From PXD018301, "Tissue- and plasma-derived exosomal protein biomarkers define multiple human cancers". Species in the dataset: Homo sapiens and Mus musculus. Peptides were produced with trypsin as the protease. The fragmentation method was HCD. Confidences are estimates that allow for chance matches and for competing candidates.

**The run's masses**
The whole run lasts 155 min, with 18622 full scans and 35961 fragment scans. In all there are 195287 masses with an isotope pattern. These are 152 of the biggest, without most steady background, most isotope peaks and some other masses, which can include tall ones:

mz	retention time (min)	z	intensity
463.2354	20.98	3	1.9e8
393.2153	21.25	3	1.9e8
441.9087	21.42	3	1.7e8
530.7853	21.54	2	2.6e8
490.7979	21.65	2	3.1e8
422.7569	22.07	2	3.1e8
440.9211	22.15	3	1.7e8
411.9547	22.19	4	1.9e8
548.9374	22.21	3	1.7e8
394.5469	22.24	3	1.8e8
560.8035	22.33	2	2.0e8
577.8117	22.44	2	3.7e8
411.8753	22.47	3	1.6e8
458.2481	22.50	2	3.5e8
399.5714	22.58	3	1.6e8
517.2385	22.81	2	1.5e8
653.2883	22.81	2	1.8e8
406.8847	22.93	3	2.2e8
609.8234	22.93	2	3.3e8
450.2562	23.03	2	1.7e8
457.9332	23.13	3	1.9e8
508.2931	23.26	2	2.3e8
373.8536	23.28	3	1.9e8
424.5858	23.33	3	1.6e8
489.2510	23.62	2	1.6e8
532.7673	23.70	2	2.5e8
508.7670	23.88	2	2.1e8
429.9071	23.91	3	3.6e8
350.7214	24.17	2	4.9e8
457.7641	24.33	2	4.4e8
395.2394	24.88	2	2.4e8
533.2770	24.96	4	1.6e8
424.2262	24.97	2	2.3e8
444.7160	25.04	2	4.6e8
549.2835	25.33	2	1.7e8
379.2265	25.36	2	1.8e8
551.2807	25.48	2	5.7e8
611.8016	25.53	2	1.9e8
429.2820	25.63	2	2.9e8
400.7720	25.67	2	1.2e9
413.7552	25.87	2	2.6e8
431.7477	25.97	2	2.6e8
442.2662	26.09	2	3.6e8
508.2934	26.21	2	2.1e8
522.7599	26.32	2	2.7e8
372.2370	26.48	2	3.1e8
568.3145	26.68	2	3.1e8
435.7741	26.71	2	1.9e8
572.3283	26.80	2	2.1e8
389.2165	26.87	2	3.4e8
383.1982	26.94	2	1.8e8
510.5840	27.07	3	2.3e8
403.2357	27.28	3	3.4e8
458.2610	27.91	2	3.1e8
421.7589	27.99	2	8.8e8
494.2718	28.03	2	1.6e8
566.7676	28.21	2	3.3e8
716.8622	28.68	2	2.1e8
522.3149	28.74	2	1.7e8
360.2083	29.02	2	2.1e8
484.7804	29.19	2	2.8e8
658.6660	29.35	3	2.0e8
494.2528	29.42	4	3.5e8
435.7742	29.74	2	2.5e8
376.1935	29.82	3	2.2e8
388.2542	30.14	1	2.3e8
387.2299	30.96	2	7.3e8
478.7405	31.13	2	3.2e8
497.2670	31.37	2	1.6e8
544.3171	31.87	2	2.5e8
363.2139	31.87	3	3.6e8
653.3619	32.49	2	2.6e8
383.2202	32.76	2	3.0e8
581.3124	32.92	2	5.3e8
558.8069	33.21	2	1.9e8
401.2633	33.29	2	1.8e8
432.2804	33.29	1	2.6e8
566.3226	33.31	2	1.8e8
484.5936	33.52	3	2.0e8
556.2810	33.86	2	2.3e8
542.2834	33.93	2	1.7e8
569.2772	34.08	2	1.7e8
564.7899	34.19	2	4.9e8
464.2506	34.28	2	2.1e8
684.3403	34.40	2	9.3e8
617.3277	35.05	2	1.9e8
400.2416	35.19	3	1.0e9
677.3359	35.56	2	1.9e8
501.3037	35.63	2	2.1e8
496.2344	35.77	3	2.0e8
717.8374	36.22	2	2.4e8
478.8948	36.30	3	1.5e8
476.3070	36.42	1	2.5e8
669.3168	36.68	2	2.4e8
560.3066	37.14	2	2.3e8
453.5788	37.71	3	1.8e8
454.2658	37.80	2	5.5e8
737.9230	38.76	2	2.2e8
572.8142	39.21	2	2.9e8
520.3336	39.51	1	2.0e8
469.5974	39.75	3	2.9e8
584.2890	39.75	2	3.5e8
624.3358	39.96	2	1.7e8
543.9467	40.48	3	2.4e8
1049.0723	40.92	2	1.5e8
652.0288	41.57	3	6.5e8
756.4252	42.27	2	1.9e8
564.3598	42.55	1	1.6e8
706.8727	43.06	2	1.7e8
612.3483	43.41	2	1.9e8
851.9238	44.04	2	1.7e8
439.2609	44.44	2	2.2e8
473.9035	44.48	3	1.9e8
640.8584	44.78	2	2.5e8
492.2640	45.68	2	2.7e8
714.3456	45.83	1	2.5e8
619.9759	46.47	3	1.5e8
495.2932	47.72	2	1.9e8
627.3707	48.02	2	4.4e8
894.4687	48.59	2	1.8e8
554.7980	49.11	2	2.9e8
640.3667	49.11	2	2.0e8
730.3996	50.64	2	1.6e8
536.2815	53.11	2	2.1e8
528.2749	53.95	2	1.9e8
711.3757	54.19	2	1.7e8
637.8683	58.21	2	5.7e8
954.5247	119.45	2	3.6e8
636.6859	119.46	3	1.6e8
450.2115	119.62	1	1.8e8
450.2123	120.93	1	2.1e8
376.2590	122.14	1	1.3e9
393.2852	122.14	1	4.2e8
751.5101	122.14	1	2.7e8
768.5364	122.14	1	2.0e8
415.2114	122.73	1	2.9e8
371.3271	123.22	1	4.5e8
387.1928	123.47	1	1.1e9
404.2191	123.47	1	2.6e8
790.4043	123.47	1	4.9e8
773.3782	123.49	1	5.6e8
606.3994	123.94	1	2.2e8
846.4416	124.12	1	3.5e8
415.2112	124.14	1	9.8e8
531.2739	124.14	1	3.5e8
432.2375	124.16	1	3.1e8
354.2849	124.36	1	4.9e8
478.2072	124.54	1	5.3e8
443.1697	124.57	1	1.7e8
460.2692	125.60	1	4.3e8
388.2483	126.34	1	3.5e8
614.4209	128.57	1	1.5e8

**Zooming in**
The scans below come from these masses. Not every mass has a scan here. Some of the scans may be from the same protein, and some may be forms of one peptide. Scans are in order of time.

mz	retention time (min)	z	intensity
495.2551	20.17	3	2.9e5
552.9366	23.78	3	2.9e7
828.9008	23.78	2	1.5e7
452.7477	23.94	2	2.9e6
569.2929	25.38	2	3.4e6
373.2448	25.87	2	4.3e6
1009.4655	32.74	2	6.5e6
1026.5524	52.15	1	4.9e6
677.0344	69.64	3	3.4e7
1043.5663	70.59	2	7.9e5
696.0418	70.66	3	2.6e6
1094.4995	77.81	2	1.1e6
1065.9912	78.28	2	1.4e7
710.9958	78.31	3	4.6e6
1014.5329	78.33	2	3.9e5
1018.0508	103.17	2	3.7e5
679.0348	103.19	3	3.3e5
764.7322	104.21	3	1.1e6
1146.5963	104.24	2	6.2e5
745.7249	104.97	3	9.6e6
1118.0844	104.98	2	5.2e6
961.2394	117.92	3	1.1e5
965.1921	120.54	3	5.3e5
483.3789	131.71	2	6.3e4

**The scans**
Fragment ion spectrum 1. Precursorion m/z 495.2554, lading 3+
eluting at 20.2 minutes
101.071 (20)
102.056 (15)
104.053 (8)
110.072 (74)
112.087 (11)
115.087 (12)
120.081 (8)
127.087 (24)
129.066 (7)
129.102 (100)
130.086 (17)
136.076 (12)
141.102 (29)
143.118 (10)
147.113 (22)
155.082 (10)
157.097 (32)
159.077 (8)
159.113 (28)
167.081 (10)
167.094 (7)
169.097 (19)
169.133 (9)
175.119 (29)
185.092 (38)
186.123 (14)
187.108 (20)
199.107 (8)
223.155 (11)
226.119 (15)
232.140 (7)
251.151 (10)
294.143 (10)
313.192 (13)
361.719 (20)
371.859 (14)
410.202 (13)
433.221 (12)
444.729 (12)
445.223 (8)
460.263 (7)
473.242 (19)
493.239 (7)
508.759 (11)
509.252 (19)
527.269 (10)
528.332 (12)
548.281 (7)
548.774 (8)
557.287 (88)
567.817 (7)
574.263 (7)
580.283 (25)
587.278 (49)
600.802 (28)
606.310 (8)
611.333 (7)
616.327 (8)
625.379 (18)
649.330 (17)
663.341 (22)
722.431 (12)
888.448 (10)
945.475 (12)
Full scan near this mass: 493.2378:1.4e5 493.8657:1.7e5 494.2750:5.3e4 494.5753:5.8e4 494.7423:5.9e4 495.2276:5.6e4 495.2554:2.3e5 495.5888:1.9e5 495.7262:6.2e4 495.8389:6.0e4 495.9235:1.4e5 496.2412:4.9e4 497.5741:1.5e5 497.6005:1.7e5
Interpreted peaks: y1 at 147.113 | y6 at 663.341 | y8 at 888.448 | y8(2+) at 444.729 | y9 at 945.475 | y9(2+) at 473.242 | y10(2+) at 508.759 | y11(2+) at 557.287 | y12(2+) at 600.802 | y13(2+) at 649.330 | y13(3+) at 433.221 | b2 at 187.108 | y1-H2O at 129.102 | y1-NH3 at 130.086 | y11-H2O(2+) at 548.281 | y11-NH3(2+) at 548.774 | b2-H2O at 169.097 | a2 at 159.113 | int(PAG) at 226.119 | int(PSPAG) at 410.202 | imm Q at 101.071 | imm E at 102.056 | imm R-NH3 at 112.087
Proposed peptide: VSPSPAGPQGSSERK (confident)
From: Protein mono-ADP-ribosyltransferase PARP12 (Parp12, Q8BZ20)

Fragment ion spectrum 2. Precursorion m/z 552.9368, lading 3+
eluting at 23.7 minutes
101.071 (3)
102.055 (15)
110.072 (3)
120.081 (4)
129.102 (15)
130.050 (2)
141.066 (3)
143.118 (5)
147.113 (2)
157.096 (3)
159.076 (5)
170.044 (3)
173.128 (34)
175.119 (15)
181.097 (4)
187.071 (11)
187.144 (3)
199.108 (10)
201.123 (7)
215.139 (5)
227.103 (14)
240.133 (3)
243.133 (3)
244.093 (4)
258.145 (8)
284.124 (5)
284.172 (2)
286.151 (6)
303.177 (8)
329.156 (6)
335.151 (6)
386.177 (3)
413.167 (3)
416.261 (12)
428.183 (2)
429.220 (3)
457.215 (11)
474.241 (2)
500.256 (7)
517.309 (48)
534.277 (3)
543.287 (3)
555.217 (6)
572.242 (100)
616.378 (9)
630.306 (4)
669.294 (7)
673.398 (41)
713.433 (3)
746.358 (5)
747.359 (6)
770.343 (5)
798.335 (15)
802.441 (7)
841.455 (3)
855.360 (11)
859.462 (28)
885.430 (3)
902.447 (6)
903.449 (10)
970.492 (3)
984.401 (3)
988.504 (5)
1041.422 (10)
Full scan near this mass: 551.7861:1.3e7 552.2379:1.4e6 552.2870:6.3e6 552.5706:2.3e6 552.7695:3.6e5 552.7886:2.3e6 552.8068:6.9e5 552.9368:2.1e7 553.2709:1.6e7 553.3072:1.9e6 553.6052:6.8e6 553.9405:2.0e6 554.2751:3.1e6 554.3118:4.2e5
Interpreted peaks: y1 at 175.119 | y2 at 303.177 | y3 at 416.261 | y4 at 517.309 | y5 at 616.378 | y6 at 673.398 | y7 at 802.441 | y8 at 859.462 | y9 at 988.504 | y10(2+) at 543.287 | b3 at 329.156 | b4 at 386.177 | b5 at 457.215 | b6 at 572.242 | b7 at 669.294 | b7(2+) at 335.151 | b8 at 798.335 | b9 at 855.360 | b9(2+) at 428.183 | b10 at 984.401 | b11 at 1041.422 | y2-NH3 at 286.151 | y8-H2O at 841.455 | y9-H2O at 970.492 | y10-H2O(2+) at 534.277 | b6-NH3 at 555.217 | a5 at 429.220 | a8 at 770.343 | int(GV-CO) at 129.102 | int(GV) at 157.096 | int(AD-CO) at 159.076 | int(VT-CO) at 173.128 | int(AD) at 187.071 | int(TL-CO) at 187.144 | int(PE-CO) at 199.108 | int(VT) at 201.123 | int(TL) at 215.139 | int(PE) at 227.103 | int(GVT-H2O) at 240.133 | int(DGA) at 244.093 | int(GVT) at 258.145 | int(ADP) at 284.124 | int(ADPE) at 413.167 | imm Q at 101.071 | imm E at 102.055
Proposed peptide: RGDGADPEGEGVTLQR (confident)
From: Large neutral amino acids transporter small subunit 1 (Slc7a5, Q9Z127)

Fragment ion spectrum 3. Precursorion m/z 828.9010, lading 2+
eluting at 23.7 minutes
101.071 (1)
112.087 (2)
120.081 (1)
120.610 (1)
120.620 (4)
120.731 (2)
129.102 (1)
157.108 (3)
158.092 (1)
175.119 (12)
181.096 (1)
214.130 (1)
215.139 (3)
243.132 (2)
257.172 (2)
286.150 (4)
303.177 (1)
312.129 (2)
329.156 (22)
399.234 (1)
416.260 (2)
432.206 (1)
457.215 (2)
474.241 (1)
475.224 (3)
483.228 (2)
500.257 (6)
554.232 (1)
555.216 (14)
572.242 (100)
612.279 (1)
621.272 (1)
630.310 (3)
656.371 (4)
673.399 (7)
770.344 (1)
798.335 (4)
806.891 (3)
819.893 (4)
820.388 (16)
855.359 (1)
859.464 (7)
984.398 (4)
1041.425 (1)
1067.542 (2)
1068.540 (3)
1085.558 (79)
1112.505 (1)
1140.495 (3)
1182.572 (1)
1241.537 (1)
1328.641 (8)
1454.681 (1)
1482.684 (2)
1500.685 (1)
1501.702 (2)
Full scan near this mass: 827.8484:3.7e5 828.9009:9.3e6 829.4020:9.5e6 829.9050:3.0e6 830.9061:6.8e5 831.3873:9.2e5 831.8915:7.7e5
The same neutral mass as scan 2, in a different charge state and at about the same time. Shared peaks include that scan's b9, b10, b11, y1, y2, y3, y6 and y8.
Interpreted peaks: y1 at 175.119 | y2 at 303.177 | y3 at 416.260 | y6 at 673.399 | y8 at 859.464 | y10 at 1085.558 | y13 at 1328.641 | y15 at 1500.685 | b2 at 214.130 | b3 at 329.156 | b5 at 457.215 | b6 at 572.242 | b8 at 798.335 | b9 at 855.359 | b10 at 984.398 | b11 at 1041.425 | b12 at 1140.495 | b13 at 1241.537 | b13(2+) at 621.272 | b15 at 1482.684 | y1-H2O at 157.108 | y1-NH3 at 158.092 | y2-NH3 at 286.150 | y3-NH3 at 399.234 | y6-NH3 at 656.371 | y10-H2O at 1067.542 | y10-NH3 at 1068.540 | y11-H2O at 1182.572 | b3-NH3 at 312.129 | b6-H2O at 554.232 | b6-NH3 at 555.216 | a8 at 770.344 | a15 at 1454.681 | precursor-H2O(2+) at 819.893 | precursor-NH3(2+) at 820.388 | int(TL) at 215.139 | imm Q at 101.071 | imm R-NH3 at 112.087
Proposed peptide: RGDGADPEGEGVTLQR (confident)
From: Large neutral amino acids transporter small subunit 1 (Slc7a5, Q9Z127)

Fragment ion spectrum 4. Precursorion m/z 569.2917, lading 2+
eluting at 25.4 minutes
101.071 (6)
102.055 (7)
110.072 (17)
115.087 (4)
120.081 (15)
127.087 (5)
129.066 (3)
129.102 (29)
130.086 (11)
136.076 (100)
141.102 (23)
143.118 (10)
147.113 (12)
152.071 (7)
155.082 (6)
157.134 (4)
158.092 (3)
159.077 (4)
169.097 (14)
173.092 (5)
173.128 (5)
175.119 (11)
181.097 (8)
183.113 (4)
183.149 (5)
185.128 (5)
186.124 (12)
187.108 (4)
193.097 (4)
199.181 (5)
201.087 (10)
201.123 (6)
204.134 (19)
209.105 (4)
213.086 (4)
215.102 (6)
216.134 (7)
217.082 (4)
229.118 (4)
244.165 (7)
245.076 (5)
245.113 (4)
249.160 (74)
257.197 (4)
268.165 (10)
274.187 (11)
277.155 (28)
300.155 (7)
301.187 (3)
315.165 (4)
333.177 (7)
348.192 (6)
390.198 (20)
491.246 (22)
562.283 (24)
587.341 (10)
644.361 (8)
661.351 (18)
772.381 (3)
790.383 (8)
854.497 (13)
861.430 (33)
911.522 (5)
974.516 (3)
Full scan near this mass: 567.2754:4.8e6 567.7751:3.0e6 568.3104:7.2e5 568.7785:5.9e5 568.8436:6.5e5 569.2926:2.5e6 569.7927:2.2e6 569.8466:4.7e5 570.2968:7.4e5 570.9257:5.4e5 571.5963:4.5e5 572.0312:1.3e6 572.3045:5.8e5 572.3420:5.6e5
Interpreted peaks: y1 at 147.113 | y2 at 333.177 | y3 at 390.198 | y4 at 491.246 | y5 at 562.283 | y6 at 661.351 | y8 at 861.430 | y9 at 974.516 | b2 at 277.155 | b3 at 348.192 | y1-H2O at 129.102 | y1-NH3 at 130.086 | y2-H2O at 315.165 | y7-H2O at 772.381 | a2 at 249.160 | int(AT-H2O) at 155.082 | int(LA-CO) at 157.134 | int(TG) at 159.077 | int(AT) at 173.092 | int(LA) at 185.128 | int(AE) at 201.087 | int(EV-CO) at 201.123 | int(EV) at 229.118 | int(AEV) at 300.155 | imm E at 102.055 | imm Y at 136.076
Proposed peptide: YLAEVATGE[Carbamidomethyl]K (possible) or YLAEVATGEK[Carbamidomethyl] (unlikely)
Localization is not certain.
From: 14-3-3 protein gamma (Ywhag, P61982), if the peptide is right

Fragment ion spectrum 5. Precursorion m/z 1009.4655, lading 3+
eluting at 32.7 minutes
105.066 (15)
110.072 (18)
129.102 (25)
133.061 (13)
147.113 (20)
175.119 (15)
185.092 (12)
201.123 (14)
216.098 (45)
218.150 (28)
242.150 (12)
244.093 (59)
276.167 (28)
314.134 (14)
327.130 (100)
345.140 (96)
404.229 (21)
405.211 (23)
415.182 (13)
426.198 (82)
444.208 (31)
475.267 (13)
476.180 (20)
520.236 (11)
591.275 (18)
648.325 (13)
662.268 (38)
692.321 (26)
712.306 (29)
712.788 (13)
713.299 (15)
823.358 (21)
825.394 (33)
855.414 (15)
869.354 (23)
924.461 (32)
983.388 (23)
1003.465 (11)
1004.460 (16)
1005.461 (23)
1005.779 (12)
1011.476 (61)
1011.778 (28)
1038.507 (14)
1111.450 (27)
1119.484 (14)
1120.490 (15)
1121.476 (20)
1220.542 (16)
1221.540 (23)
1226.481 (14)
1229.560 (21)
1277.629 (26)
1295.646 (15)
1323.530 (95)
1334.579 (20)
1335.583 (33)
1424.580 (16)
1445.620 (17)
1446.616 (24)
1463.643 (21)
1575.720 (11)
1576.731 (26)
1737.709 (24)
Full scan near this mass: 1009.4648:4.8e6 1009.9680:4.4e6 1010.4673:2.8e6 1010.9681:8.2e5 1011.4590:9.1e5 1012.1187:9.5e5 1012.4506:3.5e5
Interpreted peaks: y1 at 175.119 | y2 at 276.167 | y3 at 405.211 | y4 at 520.236 | y5 at 591.275 | y6 at 692.321 | b2 at 216.098 | b3 at 345.140 | b4 at 476.180 | b6 at 712.306 | b7 at 825.394 | b8 at 924.461 | b9 at 1038.507 | b11 at 1295.646 | b11(2+) at 648.325 | b3-H2O at 327.130 | b11-H2O at 1277.629 | int(TPD) at 314.134 | int(SETP) at 415.182 | imm H at 110.072
Proposed peptide: SQEMVHLVNKESSETPDQFM[Oxidation]TADETR picked at isotope +1 (possible) or SQEMVHLVNKESSETP[Oxidation]DQFMTADETR picked at isotope +1 (unlikely)
Localization is not certain.
From: CD44 antigen (CD44, P16070, Homo sapiens)

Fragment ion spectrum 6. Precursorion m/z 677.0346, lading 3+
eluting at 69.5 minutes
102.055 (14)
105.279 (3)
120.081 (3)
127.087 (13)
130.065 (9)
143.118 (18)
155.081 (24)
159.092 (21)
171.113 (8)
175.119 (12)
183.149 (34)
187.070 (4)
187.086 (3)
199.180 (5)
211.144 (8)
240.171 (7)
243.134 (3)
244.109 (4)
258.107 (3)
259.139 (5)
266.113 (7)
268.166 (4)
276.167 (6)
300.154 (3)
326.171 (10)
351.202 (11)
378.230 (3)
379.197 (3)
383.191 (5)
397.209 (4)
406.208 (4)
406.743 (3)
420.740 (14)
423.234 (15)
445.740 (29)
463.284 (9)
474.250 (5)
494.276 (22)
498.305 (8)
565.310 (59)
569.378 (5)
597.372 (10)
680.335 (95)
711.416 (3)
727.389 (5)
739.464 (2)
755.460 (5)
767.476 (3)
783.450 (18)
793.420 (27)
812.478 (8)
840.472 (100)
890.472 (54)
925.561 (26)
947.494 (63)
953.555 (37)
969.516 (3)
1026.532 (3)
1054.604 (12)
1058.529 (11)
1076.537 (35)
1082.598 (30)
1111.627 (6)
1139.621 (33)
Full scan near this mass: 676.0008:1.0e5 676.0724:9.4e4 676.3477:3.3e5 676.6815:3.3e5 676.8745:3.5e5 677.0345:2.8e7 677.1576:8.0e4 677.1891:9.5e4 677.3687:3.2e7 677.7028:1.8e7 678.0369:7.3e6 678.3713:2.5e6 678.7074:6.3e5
Interpreted peaks: y1 at 175.119 | y2 at 276.167 | y3 at 423.234 | y4 at 494.276 | y5 at 565.310 | y6 at 680.335 | y7 at 793.420 | y7(2+) at 397.209 | y8 at 890.472 | y8(2+) at 445.740 | y9 at 947.494 | y9(2+) at 474.250 | y10 at 1076.537 | b4 at 498.305 | b5 at 597.372 | b6 at 783.450 | b7 at 840.472 | b7(2+) at 420.740 | b8 at 953.555 | b9 at 1082.598 | b10 at 1139.621 | y2-NH3 at 259.139 | y3-NH3 at 406.208 | y10-H2O at 1058.529 | a2 at 199.180 | a5 at 569.378 | a6 at 755.460 | a7 at 812.478 | a8 at 925.561 | a9 at 1054.604 | a10 at 1111.627 | int(GP-CO) at 127.087 | int(GI-CO) at 143.118 | int(GP) at 155.081 | int(GI) at 171.113 | int(PI-CO) at 183.149 | int(EG) at 187.070 | int(PI) at 211.144 | int(IE) at 243.134 | int(WG) at 244.109 | int(DAA) at 258.107 | int(GPI) at 268.166 | int(GIE) at 300.154 | int(PID) at 326.171 | int(GPID) at 383.191 | imm E at 102.055 | imm F at 120.081 | imm W at 159.092
Proposed peptide: LIRDVWGIEGPIDAAFTR (confident)
From: Vitronectin (VTN, P04004, Homo sapiens)

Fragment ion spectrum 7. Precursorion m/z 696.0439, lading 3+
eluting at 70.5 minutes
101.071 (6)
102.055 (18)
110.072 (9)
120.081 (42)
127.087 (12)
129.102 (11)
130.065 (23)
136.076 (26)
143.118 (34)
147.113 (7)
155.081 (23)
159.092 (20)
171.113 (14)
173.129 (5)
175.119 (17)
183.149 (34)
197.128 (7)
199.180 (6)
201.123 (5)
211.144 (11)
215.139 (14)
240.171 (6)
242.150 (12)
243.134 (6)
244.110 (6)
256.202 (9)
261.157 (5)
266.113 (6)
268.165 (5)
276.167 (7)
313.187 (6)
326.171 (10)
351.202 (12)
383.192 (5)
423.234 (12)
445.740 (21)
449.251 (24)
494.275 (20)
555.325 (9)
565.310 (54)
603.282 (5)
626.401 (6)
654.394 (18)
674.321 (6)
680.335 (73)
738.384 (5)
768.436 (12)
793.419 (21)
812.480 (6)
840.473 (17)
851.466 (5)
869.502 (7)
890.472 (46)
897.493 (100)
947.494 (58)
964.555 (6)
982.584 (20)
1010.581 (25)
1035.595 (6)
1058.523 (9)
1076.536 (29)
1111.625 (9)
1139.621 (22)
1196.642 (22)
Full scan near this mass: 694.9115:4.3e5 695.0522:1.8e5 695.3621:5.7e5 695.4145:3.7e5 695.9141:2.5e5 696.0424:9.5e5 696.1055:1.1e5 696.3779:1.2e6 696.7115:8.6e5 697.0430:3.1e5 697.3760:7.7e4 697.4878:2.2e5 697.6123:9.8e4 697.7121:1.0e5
Relative to scan 6, the neutral mass is about 57.03 Da heavier. The peaks in common include scan 6's y4, y5, y6, y7, y8, y8(2+), y9 and y10. Shifted by that mass, divided by the ion's charge: scan 6's b4 to 555.325, b5 to 654.394, b6 to 840.473, b7 to 897.493, b7(2+) to 449.251.
Interpreted peaks: y1 at 175.119 | y2 at 276.167 | y3 at 423.234 | y4 at 494.275 | y5 at 565.310 | y6 at 680.335 | y7 at 793.419 | y8 at 890.472 | y8(2+) at 445.740 | y9 at 947.494 | y10 at 1076.536 | b1 at 171.113 | b4 at 555.325 | b5 at 654.394 | b6 at 840.473 | b7 at 897.493 | b7(2+) at 449.251 | b8 at 1010.581 | b9 at 1139.621 | b10 at 1196.642 | y10-H2O at 1058.523 | a1 at 143.118 | a2 at 256.202 | a5 at 626.401 | a6 at 812.480 | a7 at 869.502 | a8 at 982.584 | a9 at 1111.625 | int(GP-CO) at 127.087 | int(GP) at 155.081 | int(PI-CO) at 183.149 | int(PI) at 211.144 | int(IE-CO) at 215.139 | int(IE) at 243.134 | int(WG) at 244.110 | int(GPI) at 268.165 | int(PID) at 326.171 | int(GPID) at 383.192 | imm E at 102.055 | imm F at 120.081 | imm W at 159.092
Proposed peptide: [Carbamidomethyl]-LIRDVWGIEGPIDAAFTR (likely) or LIRD[Carbamidomethyl]VWGIEGPIDAAFTR (unlikely)
Localization is not certain.
From: Vitronectin (VTN, P04004, Homo sapiens)

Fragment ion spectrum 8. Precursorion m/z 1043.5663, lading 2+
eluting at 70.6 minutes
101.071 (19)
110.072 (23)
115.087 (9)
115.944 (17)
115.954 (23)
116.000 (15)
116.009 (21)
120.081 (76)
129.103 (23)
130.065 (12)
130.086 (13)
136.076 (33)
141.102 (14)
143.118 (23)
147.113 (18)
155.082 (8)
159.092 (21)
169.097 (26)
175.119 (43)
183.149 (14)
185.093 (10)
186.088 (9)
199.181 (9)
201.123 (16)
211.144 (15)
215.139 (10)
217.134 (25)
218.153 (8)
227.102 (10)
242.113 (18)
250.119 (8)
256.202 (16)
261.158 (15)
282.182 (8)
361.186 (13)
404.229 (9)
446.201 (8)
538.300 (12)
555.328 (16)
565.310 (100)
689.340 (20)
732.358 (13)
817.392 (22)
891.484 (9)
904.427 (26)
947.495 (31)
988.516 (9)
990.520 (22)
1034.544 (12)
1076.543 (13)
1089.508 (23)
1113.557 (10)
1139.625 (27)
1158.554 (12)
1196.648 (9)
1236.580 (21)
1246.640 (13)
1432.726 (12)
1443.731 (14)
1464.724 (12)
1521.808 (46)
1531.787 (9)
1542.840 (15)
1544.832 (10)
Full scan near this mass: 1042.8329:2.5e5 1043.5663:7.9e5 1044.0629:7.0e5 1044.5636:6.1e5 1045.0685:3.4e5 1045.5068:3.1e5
Interpreted peaks: y1 at 175.119 | y5 at 565.310 | y9 at 947.495 | y10 at 1076.543 | y12 at 1246.640 | y13 at 1432.726 | y14 at 1531.787 | b4 at 555.328 | b9 at 1139.625 | b10 at 1196.648 | b13 at 1521.808 | b4-NH3 at 538.300 | a1 at 143.118 | a2 at 256.202 | precursor-H2O(2+) at 1034.544 | int(GP) at 155.082 | int(PI-CO) at 183.149 | int(PI) at 211.144 | imm F at 120.081 | imm W at 159.092
Proposed peptide: [Carbamidomethyl]-LIRDVWGIEGPIDAAFTR (unlikely) or LIRD[Carbamidomethyl]VWGIEGPIDAAFTR (unlikely)
Localization is not certain.
From: Vitronectin (VTN, P04004, Homo sapiens), if the peptide is right

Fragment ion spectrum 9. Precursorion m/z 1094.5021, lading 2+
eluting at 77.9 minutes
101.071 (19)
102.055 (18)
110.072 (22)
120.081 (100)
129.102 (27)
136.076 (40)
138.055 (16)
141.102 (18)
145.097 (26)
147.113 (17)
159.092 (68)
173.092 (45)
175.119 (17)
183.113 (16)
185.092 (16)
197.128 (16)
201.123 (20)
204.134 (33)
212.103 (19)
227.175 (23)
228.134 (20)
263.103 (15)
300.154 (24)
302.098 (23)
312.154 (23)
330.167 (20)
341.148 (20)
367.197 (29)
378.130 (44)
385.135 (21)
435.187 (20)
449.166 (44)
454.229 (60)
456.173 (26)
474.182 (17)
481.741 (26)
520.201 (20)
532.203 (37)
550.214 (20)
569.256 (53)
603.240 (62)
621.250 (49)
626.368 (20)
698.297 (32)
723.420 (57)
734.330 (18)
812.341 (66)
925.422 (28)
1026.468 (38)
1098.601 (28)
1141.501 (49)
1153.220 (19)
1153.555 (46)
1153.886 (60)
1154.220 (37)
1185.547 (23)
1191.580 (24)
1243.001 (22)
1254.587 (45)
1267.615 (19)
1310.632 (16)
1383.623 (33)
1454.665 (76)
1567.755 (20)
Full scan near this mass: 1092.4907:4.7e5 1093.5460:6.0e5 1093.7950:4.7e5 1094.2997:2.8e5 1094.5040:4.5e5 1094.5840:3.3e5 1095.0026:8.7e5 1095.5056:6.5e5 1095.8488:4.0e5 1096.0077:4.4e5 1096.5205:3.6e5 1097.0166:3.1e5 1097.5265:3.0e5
Interpreted peaks: -
Proposed peptide: none found

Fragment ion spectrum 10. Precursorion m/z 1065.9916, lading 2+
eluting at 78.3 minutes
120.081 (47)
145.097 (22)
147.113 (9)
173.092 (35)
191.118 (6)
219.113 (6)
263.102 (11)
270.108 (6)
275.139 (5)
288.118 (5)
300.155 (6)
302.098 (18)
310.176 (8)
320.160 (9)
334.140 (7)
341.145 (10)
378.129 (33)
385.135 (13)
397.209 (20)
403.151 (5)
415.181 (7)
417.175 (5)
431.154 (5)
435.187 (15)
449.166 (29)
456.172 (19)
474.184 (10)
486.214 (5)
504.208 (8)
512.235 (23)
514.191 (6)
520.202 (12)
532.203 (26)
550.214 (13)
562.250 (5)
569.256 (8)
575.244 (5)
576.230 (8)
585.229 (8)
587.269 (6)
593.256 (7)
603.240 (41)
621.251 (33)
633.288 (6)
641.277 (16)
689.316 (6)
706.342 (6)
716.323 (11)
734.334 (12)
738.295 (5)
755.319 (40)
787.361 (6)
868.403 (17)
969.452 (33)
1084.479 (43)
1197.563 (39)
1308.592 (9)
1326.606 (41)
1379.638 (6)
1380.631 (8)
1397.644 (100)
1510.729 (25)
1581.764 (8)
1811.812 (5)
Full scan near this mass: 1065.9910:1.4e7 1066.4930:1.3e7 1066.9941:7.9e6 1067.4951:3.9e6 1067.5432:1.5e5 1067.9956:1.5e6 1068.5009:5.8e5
Interpreted peaks: y1 at 147.113 | y2 at 310.176 | y3 at 397.209 | y4 at 512.235 | y5 at 641.277 | y6 at 755.319 | y7 at 868.403 | y8 at 969.452 | y9 at 1084.479 | y10 at 1197.563 | y11 at 1326.606 | y12 at 1397.644 | y13 at 1510.729 | y14 at 1581.764 | y16 at 1811.812 | b2 at 173.092 | b3 at 320.160 | b4 at 435.187 | b5 at 550.214 | b6 at 621.251 | b7 at 734.334 | y6-NH3 at 738.295 | y11-H2O at 1308.592 | y12-H2O at 1379.638 | b4-H2O at 417.175 | b5-H2O at 532.203 | b6-H2O at 603.240 | b7-H2O at 716.323 | b8-H2O at 787.361 | a2 at 145.097 | a6 at 593.256 | a7 at 706.342 | int(AF-CO) at 191.118 | int(AF) at 219.113 | int(FD) at 263.102 | int(DAI) at 300.155 | int(DDA) at 302.098 | int(AFD) at 334.140 | int(FDD) at 378.129 | int(DDAI) at 415.181 | int(AFDD) at 449.166 | imm F at 120.081 | y12-H2O isotope at 1380.631
Proposed peptide: TAFDDAIAELDTLNEDSYK (confident)
From: 14-3-3 protein gamma (Ywhag, P61982)

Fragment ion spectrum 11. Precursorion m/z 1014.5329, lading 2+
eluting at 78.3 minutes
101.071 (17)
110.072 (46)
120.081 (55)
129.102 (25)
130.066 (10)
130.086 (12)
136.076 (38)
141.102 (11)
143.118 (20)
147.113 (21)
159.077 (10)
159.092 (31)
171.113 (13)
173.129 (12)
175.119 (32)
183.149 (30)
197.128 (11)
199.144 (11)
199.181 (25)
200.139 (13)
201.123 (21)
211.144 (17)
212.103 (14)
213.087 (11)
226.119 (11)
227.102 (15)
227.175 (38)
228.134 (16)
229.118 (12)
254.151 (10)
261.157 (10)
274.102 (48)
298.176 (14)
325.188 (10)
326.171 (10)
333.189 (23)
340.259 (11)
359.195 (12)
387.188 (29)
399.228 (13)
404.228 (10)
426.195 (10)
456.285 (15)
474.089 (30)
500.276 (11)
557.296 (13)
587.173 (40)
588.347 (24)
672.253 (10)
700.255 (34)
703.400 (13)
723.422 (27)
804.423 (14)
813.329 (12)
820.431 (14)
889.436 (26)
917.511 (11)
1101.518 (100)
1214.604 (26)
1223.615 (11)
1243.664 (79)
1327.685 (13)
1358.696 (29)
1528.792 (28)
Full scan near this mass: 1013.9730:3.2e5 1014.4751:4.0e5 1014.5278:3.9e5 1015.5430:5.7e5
Interpreted peaks: y1 at 175.119 | y3 at 404.228 | y5 at 588.347 | y7 at 804.423 | y8 at 917.511 | y11 at 1243.664 | y12 at 1358.696 | y14 at 1528.792 | b2 at 159.077 | b3 at 274.102 | b4 at 387.188 | b5 at 500.276 | b6 at 557.296 | a4 at 359.195 | int(LDP) at 326.171 | int(DLLG) at 399.228 | imm Q at 101.071
Proposed peptide: SADLLGLDPTQLTDALTQR (confident)
From: Unconventional myosin-X (Myo10, F8VQB6)

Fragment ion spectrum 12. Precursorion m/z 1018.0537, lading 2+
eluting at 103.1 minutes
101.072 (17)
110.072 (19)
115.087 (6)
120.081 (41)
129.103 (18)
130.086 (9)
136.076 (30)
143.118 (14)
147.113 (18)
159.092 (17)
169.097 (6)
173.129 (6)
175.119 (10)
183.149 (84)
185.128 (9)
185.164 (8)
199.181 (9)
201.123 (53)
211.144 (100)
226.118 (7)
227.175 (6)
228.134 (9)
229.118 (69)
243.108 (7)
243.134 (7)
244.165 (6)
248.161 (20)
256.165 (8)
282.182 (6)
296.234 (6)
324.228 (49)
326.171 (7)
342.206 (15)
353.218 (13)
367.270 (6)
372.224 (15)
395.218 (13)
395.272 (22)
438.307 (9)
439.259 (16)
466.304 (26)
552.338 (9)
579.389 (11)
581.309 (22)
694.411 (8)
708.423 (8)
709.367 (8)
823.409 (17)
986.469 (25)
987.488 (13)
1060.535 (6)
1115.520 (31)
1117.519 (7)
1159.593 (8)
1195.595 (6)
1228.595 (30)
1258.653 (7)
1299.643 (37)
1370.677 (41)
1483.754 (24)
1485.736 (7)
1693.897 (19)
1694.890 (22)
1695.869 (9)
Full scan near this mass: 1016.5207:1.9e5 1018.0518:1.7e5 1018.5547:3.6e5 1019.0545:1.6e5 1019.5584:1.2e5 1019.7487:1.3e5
Interpreted peaks: y1 at 147.113 | y2 at 248.161 | y4 at 581.309 | y5 at 709.367 | y6 at 823.409 | y7 at 986.469 | y8 at 1115.520 | y9 at 1228.595 | y10 at 1299.643 | y11 at 1370.677 | y12 at 1483.754 | y14 at 1693.897 | b2 at 229.118 | b3 at 342.206 | b4 at 439.259 | b5 at 552.338 | y1-H2O at 129.103 | y1-NH3 at 130.086 | a2 at 201.123 | int(IP-CO) at 183.149 | int(IA) at 185.128 | int(LI-CO) at 199.181 | int(IP) at 211.144 | int(LI) at 227.175 | int(NQ) at 243.108 | int(LE) at 243.134 | int(IAA) at 256.165 | int(LIP) at 324.228 | int(PIIAA) at 466.304 | int(PIIAAL) at 579.389 | imm Q at 101.072 | imm F at 120.081 | imm Y at 136.076 | imm W at 159.092 | y14 isotope at 1694.890
Proposed peptide: DLIPIIAALEYNQWFTK (confident)
From: F-actin-uncapping protein LRRC16A (Carmil1, Q6EDY6)

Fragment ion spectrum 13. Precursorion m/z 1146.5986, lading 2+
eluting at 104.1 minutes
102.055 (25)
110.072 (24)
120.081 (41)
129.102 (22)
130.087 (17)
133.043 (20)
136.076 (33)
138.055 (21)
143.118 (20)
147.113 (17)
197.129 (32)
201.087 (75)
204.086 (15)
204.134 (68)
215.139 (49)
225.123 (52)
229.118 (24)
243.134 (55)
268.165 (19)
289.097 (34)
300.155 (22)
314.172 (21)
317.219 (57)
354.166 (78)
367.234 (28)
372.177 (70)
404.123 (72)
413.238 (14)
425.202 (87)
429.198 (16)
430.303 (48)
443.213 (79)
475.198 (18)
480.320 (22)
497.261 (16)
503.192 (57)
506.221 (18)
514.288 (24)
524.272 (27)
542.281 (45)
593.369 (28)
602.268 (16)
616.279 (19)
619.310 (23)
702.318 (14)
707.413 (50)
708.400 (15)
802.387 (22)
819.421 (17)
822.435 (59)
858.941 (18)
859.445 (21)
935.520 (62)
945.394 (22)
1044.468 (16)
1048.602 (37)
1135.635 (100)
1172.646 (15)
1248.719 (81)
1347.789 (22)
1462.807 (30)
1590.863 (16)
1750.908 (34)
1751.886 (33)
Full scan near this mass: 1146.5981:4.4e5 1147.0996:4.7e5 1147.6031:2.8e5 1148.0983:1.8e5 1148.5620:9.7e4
Interpreted peaks: -
Proposed peptide: unassigned

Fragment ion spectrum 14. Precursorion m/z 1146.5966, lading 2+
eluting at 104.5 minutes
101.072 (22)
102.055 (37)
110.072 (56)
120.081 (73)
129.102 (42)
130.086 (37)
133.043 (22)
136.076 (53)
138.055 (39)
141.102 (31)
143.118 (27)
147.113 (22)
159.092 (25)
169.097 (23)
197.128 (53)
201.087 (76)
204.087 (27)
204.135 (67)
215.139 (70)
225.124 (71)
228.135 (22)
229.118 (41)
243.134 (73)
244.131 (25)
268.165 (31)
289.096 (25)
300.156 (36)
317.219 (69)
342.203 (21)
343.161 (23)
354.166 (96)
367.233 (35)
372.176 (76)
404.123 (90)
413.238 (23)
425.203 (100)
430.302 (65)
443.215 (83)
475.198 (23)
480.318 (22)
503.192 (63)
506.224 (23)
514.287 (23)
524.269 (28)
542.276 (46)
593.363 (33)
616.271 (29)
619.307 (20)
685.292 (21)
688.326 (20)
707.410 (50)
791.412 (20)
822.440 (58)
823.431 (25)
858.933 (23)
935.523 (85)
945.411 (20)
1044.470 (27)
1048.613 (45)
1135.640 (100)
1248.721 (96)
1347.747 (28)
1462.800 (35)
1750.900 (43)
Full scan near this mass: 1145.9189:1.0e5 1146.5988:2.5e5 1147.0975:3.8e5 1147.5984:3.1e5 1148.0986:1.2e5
Interpreted peaks: -
Proposed peptide: no confident match

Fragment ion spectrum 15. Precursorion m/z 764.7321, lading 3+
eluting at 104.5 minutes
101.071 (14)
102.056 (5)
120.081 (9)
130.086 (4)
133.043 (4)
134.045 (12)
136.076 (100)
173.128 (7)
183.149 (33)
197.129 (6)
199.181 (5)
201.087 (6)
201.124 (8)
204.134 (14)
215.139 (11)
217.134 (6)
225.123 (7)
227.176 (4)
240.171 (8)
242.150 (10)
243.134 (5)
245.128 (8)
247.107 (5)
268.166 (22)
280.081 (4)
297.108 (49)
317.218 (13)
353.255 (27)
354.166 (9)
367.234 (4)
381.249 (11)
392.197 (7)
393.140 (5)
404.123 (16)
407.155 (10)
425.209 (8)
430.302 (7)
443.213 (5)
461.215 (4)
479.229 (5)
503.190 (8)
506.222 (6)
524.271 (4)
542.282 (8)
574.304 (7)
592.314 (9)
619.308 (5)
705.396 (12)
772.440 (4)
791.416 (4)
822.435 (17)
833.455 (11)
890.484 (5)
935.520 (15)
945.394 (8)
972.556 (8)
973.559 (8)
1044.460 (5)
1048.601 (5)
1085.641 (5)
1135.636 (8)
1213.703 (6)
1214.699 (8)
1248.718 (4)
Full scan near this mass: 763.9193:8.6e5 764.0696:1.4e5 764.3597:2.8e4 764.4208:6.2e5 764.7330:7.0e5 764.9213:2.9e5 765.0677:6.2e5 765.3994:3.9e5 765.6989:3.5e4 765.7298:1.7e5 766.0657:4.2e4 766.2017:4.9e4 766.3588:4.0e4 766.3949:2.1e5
Interpreted peaks: -
Proposed peptide: no peptide assigned

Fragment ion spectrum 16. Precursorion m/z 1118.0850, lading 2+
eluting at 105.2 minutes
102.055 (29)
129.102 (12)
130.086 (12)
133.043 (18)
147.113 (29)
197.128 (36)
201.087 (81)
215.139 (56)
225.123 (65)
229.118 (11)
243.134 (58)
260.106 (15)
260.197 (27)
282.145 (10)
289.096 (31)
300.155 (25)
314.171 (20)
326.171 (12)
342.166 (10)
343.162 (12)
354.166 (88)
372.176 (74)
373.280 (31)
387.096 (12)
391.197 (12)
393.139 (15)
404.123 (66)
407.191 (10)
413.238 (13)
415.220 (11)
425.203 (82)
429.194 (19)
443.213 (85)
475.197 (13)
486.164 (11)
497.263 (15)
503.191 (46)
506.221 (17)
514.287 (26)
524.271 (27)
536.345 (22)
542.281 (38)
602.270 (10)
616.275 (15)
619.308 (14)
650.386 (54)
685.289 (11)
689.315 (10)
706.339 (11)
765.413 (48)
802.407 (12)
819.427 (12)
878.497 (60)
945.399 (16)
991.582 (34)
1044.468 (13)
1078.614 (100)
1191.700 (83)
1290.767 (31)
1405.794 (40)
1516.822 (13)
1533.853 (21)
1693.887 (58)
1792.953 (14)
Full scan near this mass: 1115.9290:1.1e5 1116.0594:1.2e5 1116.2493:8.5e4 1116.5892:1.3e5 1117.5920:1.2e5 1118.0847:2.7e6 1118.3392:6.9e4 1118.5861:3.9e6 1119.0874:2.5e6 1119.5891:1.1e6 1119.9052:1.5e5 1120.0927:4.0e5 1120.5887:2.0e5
Interpreted peaks: y1 at 147.113 | y2 at 260.197 | y3 at 373.280 | y4 at 536.345 | y5 at 650.386 | y6 at 765.413 | y7 at 878.497 | y8 at 991.582 | y9 at 1078.614 | y10 at 1191.700 | y11 at 1290.767 | y12 at 1405.794 | y13 at 1533.853 | y14 at 1693.887 | y15 at 1792.953 | b2 at 243.134 | b3 at 372.176 | b4 at 443.213 | b5 at 542.281 | b8 at 945.399 | b9 at 1044.468 | y1-H2O at 129.102 | y1-NH3 at 130.086 | y13-NH3 at 1516.822 | b2-H2O at 225.123 | b3-H2O at 354.166 | b4-H2O at 425.203 | b5-H2O at 524.271 | a1 at 102.055 | a2 at 215.139 | a4 at 415.220 | a5 at 514.287 | int(EA) at 201.087 | int(LD) at 229.118 | int(VC[Carbamidomethyl]) at 260.106 | int(EAV-H2O) at 282.145 | int(C[Carbamidomethyl]Q) at 289.096 | int(EAV) at 300.155 | int(LEA) at 314.171 | int(QDV) at 343.162 | int(NYL) at 391.197 | int(DNY) at 393.139 | int(C[Carbamidomethyl]QD) at 404.123 | int(LEAV) at 413.238 | int(VC[Carbamidomethyl]QD) at 503.191 | int(LDNY) at 506.221 | imm C(cam) at 133.043
Proposed peptide: ELEAVC[Carbamidomethyl]QDVLSLLDNYLIK (confident)
From: 14-3-3 protein gamma (Ywhag, P61982)

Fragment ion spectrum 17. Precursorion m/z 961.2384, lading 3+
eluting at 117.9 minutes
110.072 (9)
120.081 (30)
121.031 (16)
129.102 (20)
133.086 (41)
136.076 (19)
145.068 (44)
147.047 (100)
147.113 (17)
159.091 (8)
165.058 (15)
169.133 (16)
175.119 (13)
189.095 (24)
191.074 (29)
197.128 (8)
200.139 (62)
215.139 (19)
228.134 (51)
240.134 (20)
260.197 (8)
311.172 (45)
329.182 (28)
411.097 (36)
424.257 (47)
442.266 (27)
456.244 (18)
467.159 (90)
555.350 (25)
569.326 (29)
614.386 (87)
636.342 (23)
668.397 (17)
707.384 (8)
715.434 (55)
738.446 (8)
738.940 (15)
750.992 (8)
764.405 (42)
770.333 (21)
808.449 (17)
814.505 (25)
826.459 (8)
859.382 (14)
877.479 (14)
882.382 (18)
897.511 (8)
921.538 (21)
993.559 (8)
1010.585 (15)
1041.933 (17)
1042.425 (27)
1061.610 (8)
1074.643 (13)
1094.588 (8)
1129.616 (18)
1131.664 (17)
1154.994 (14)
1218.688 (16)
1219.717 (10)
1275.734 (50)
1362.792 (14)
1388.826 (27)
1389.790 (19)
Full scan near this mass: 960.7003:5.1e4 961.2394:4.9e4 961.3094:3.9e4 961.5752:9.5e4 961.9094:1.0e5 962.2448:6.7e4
Interpreted peaks: y1 at 147.113 | y2 at 260.197 | y6 at 614.386 | y7 at 715.434 | y8 at 814.505 | y10 at 1074.643 | y11 at 1131.664 | y12 at 1218.688 | y13 at 1275.734 | y14 at 1388.826 | b2 at 228.134 | b3 at 329.182 | b4 at 442.266 | b5 at 555.350 | b8 at 826.459 | b9 at 897.511 | b10 at 1010.585 | y1-H2O at 129.102 | b3-H2O at 311.172 | b4-H2O at 424.257 | b8-H2O at 808.449 | b10-NH3 at 993.559 | b14-H2O at 1362.792 | a2 at 200.139 | int(IT-H2O) at 197.128 | int(IT) at 215.139 | imm F at 120.081
Proposed peptide: NITLLN[Deamidated]GVAIIVGTIIGSGIFVTPTGVLK (probable)
From: Large neutral amino acids transporter small subunit 1 (Slc7a5, Q9Z127)

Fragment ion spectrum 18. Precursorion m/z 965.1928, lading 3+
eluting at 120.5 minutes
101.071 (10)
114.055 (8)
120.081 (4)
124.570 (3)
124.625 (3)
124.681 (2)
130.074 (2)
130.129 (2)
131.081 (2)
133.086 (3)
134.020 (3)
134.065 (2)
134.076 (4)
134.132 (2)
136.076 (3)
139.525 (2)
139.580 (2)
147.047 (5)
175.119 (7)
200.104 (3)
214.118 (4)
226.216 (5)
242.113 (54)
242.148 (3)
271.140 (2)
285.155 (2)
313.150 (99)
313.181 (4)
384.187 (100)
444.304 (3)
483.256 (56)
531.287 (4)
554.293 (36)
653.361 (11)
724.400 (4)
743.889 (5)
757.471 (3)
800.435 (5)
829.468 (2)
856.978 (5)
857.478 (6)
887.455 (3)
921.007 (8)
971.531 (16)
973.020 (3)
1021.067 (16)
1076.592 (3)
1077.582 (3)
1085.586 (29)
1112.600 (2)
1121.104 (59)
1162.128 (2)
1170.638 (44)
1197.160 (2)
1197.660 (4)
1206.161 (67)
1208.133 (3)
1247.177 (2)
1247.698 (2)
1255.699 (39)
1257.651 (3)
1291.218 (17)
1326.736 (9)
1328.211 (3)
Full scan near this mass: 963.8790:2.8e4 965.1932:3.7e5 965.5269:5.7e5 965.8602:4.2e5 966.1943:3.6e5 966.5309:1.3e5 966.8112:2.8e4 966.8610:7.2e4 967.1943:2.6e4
Interpreted peaks: y1 at 175.119 | y3 at 444.304 | y6 at 757.471 | y14(2+) at 743.889 | y15(2+) at 800.435 | y16(2+) at 856.978 | y17(2+) at 921.007 | y18(2+) at 971.531 | y19(2+) at 1021.067 | y20(2+) at 1085.586 | y21(2+) at 1121.104 | y22(2+) at 1170.638 | y23(2+) at 1206.161 | y25(2+) at 1291.218 | b1 at 114.055 | b2 at 242.113 | b3 at 313.150 | b4 at 384.187 | b5 at 483.256 | b6 at 554.293 | b7 at 653.361 | b8 at 724.400 | y21-NH3(2+) at 1112.600 | y22-NH3(2+) at 1162.128 | y23-H2O(2+) at 1197.160 | y24-NH3(2+) at 1247.177 | a2 at 214.118 | a3 at 285.155 | int(QA) at 200.104 | int(QL) at 242.148 | int(QAA) at 271.140 | imm Q at 101.071 | y16(2+) isotope at 857.478 | y23-H2O(2+) isotope at 1197.660
Proposed peptide: [Acetyl]-AQAAVAVAEVTQLLC[Carbamidomethyl]AAGGALELAELRR (confident)
From: Protein mono-ADP-ribosyltransferase PARP12 (Parp12, Q8BZ20)

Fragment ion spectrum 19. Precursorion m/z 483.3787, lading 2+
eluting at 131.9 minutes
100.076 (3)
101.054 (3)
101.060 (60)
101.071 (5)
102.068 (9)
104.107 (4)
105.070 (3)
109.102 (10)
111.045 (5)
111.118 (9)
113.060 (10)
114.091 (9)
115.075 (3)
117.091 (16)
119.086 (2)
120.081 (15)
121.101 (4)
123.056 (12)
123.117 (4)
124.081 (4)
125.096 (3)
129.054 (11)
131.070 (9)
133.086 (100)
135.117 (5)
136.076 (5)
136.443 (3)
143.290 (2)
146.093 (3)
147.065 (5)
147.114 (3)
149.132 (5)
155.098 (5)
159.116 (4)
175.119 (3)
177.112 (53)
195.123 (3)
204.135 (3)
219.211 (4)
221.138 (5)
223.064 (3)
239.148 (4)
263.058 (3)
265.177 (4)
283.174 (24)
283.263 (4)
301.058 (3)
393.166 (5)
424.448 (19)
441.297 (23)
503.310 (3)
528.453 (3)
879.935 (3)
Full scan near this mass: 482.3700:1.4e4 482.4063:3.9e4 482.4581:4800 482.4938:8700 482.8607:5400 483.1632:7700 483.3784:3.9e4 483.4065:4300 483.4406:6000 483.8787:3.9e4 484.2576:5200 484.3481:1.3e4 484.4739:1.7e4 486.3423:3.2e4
Interpreted peaks: -
Proposed peptide: unassigned

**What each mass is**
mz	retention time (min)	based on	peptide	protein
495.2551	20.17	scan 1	VSPSPAGPQGSSERK	Parp12
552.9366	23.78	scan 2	RGDGADPEGEGVTLQR	Slc7a5
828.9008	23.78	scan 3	RGDGADPEGEGVTLQR	Slc7a5
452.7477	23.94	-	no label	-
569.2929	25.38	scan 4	YLAEVATGE[Carbamidomethyl]K (uncertain)	Ywhag, if the peptide is right
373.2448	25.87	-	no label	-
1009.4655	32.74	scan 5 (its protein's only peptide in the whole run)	SQEMVHLVNKESSETPDQFM[Oxidation]TADETR picked at isotope +1 (site uncertain)	CD44 (rests on one peptide)
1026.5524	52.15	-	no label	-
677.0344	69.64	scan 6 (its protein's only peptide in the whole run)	LIRDVWGIEGPIDAAFTR	VTN (rests on one peptide)
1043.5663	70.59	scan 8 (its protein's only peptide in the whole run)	[Carbamidomethyl]-LIRDVWGIEGPIDAAFTR (only a guess)	VTN, if the peptide is right (rests on one peptide)
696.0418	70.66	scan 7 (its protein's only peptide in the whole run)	[Carbamidomethyl]-LIRDVWGIEGPIDAAFTR (site uncertain)	VTN (rests on one peptide)
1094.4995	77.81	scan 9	no label	-
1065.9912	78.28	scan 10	TAFDDAIAELDTLNEDSYK	Ywhag
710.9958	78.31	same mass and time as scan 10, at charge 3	TAFDDAIAELDTLNEDSYK	Ywhag
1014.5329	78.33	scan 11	SADLLGLDPTQLTDALTQR	Myo10
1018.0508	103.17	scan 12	DLIPIIAALEYNQWFTK	Carmil1
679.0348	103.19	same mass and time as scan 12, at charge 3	DLIPIIAALEYNQWFTK	Carmil1
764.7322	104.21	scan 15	no label	-
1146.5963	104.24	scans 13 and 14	no label	-
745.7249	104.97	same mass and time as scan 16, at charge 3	ELEAVC[Carbamidomethyl]QDVLSLLDNYLIK	Ywhag
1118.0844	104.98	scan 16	ELEAVC[Carbamidomethyl]QDVLSLLDNYLIK	Ywhag
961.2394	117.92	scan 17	NITLLN[Deamidated]GVAIIVGTIIGSGIFVTPTGVLK	Slc7a5
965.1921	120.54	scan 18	[Acetyl]-AQAAVAVAEVTQLLC[Carbamidomethyl]AAGGALELAELRR	Parp12
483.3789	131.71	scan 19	no label	-

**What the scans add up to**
- Scans 1 and 18: 2 peptides of Protein mono-ADP-ribosyltransferase PARP12 (Parp12, Q8BZ20). These scans cover residues 2-29 and 252-266 of its 711 residues.
- Scans 2, 3 and 17: 2 peptides of Large neutral amino acids transporter small subunit 1 (Slc7a5, Q9Z127). These scans cover residues 34-78 of its 512 residues.
- Scans 10 and 16: 2 peptides of 14-3-3 protein gamma (Ywhag, P61982). These scans cover residues 92-110 and 199-217 of its 247 residues. Scan 4 may belong here too.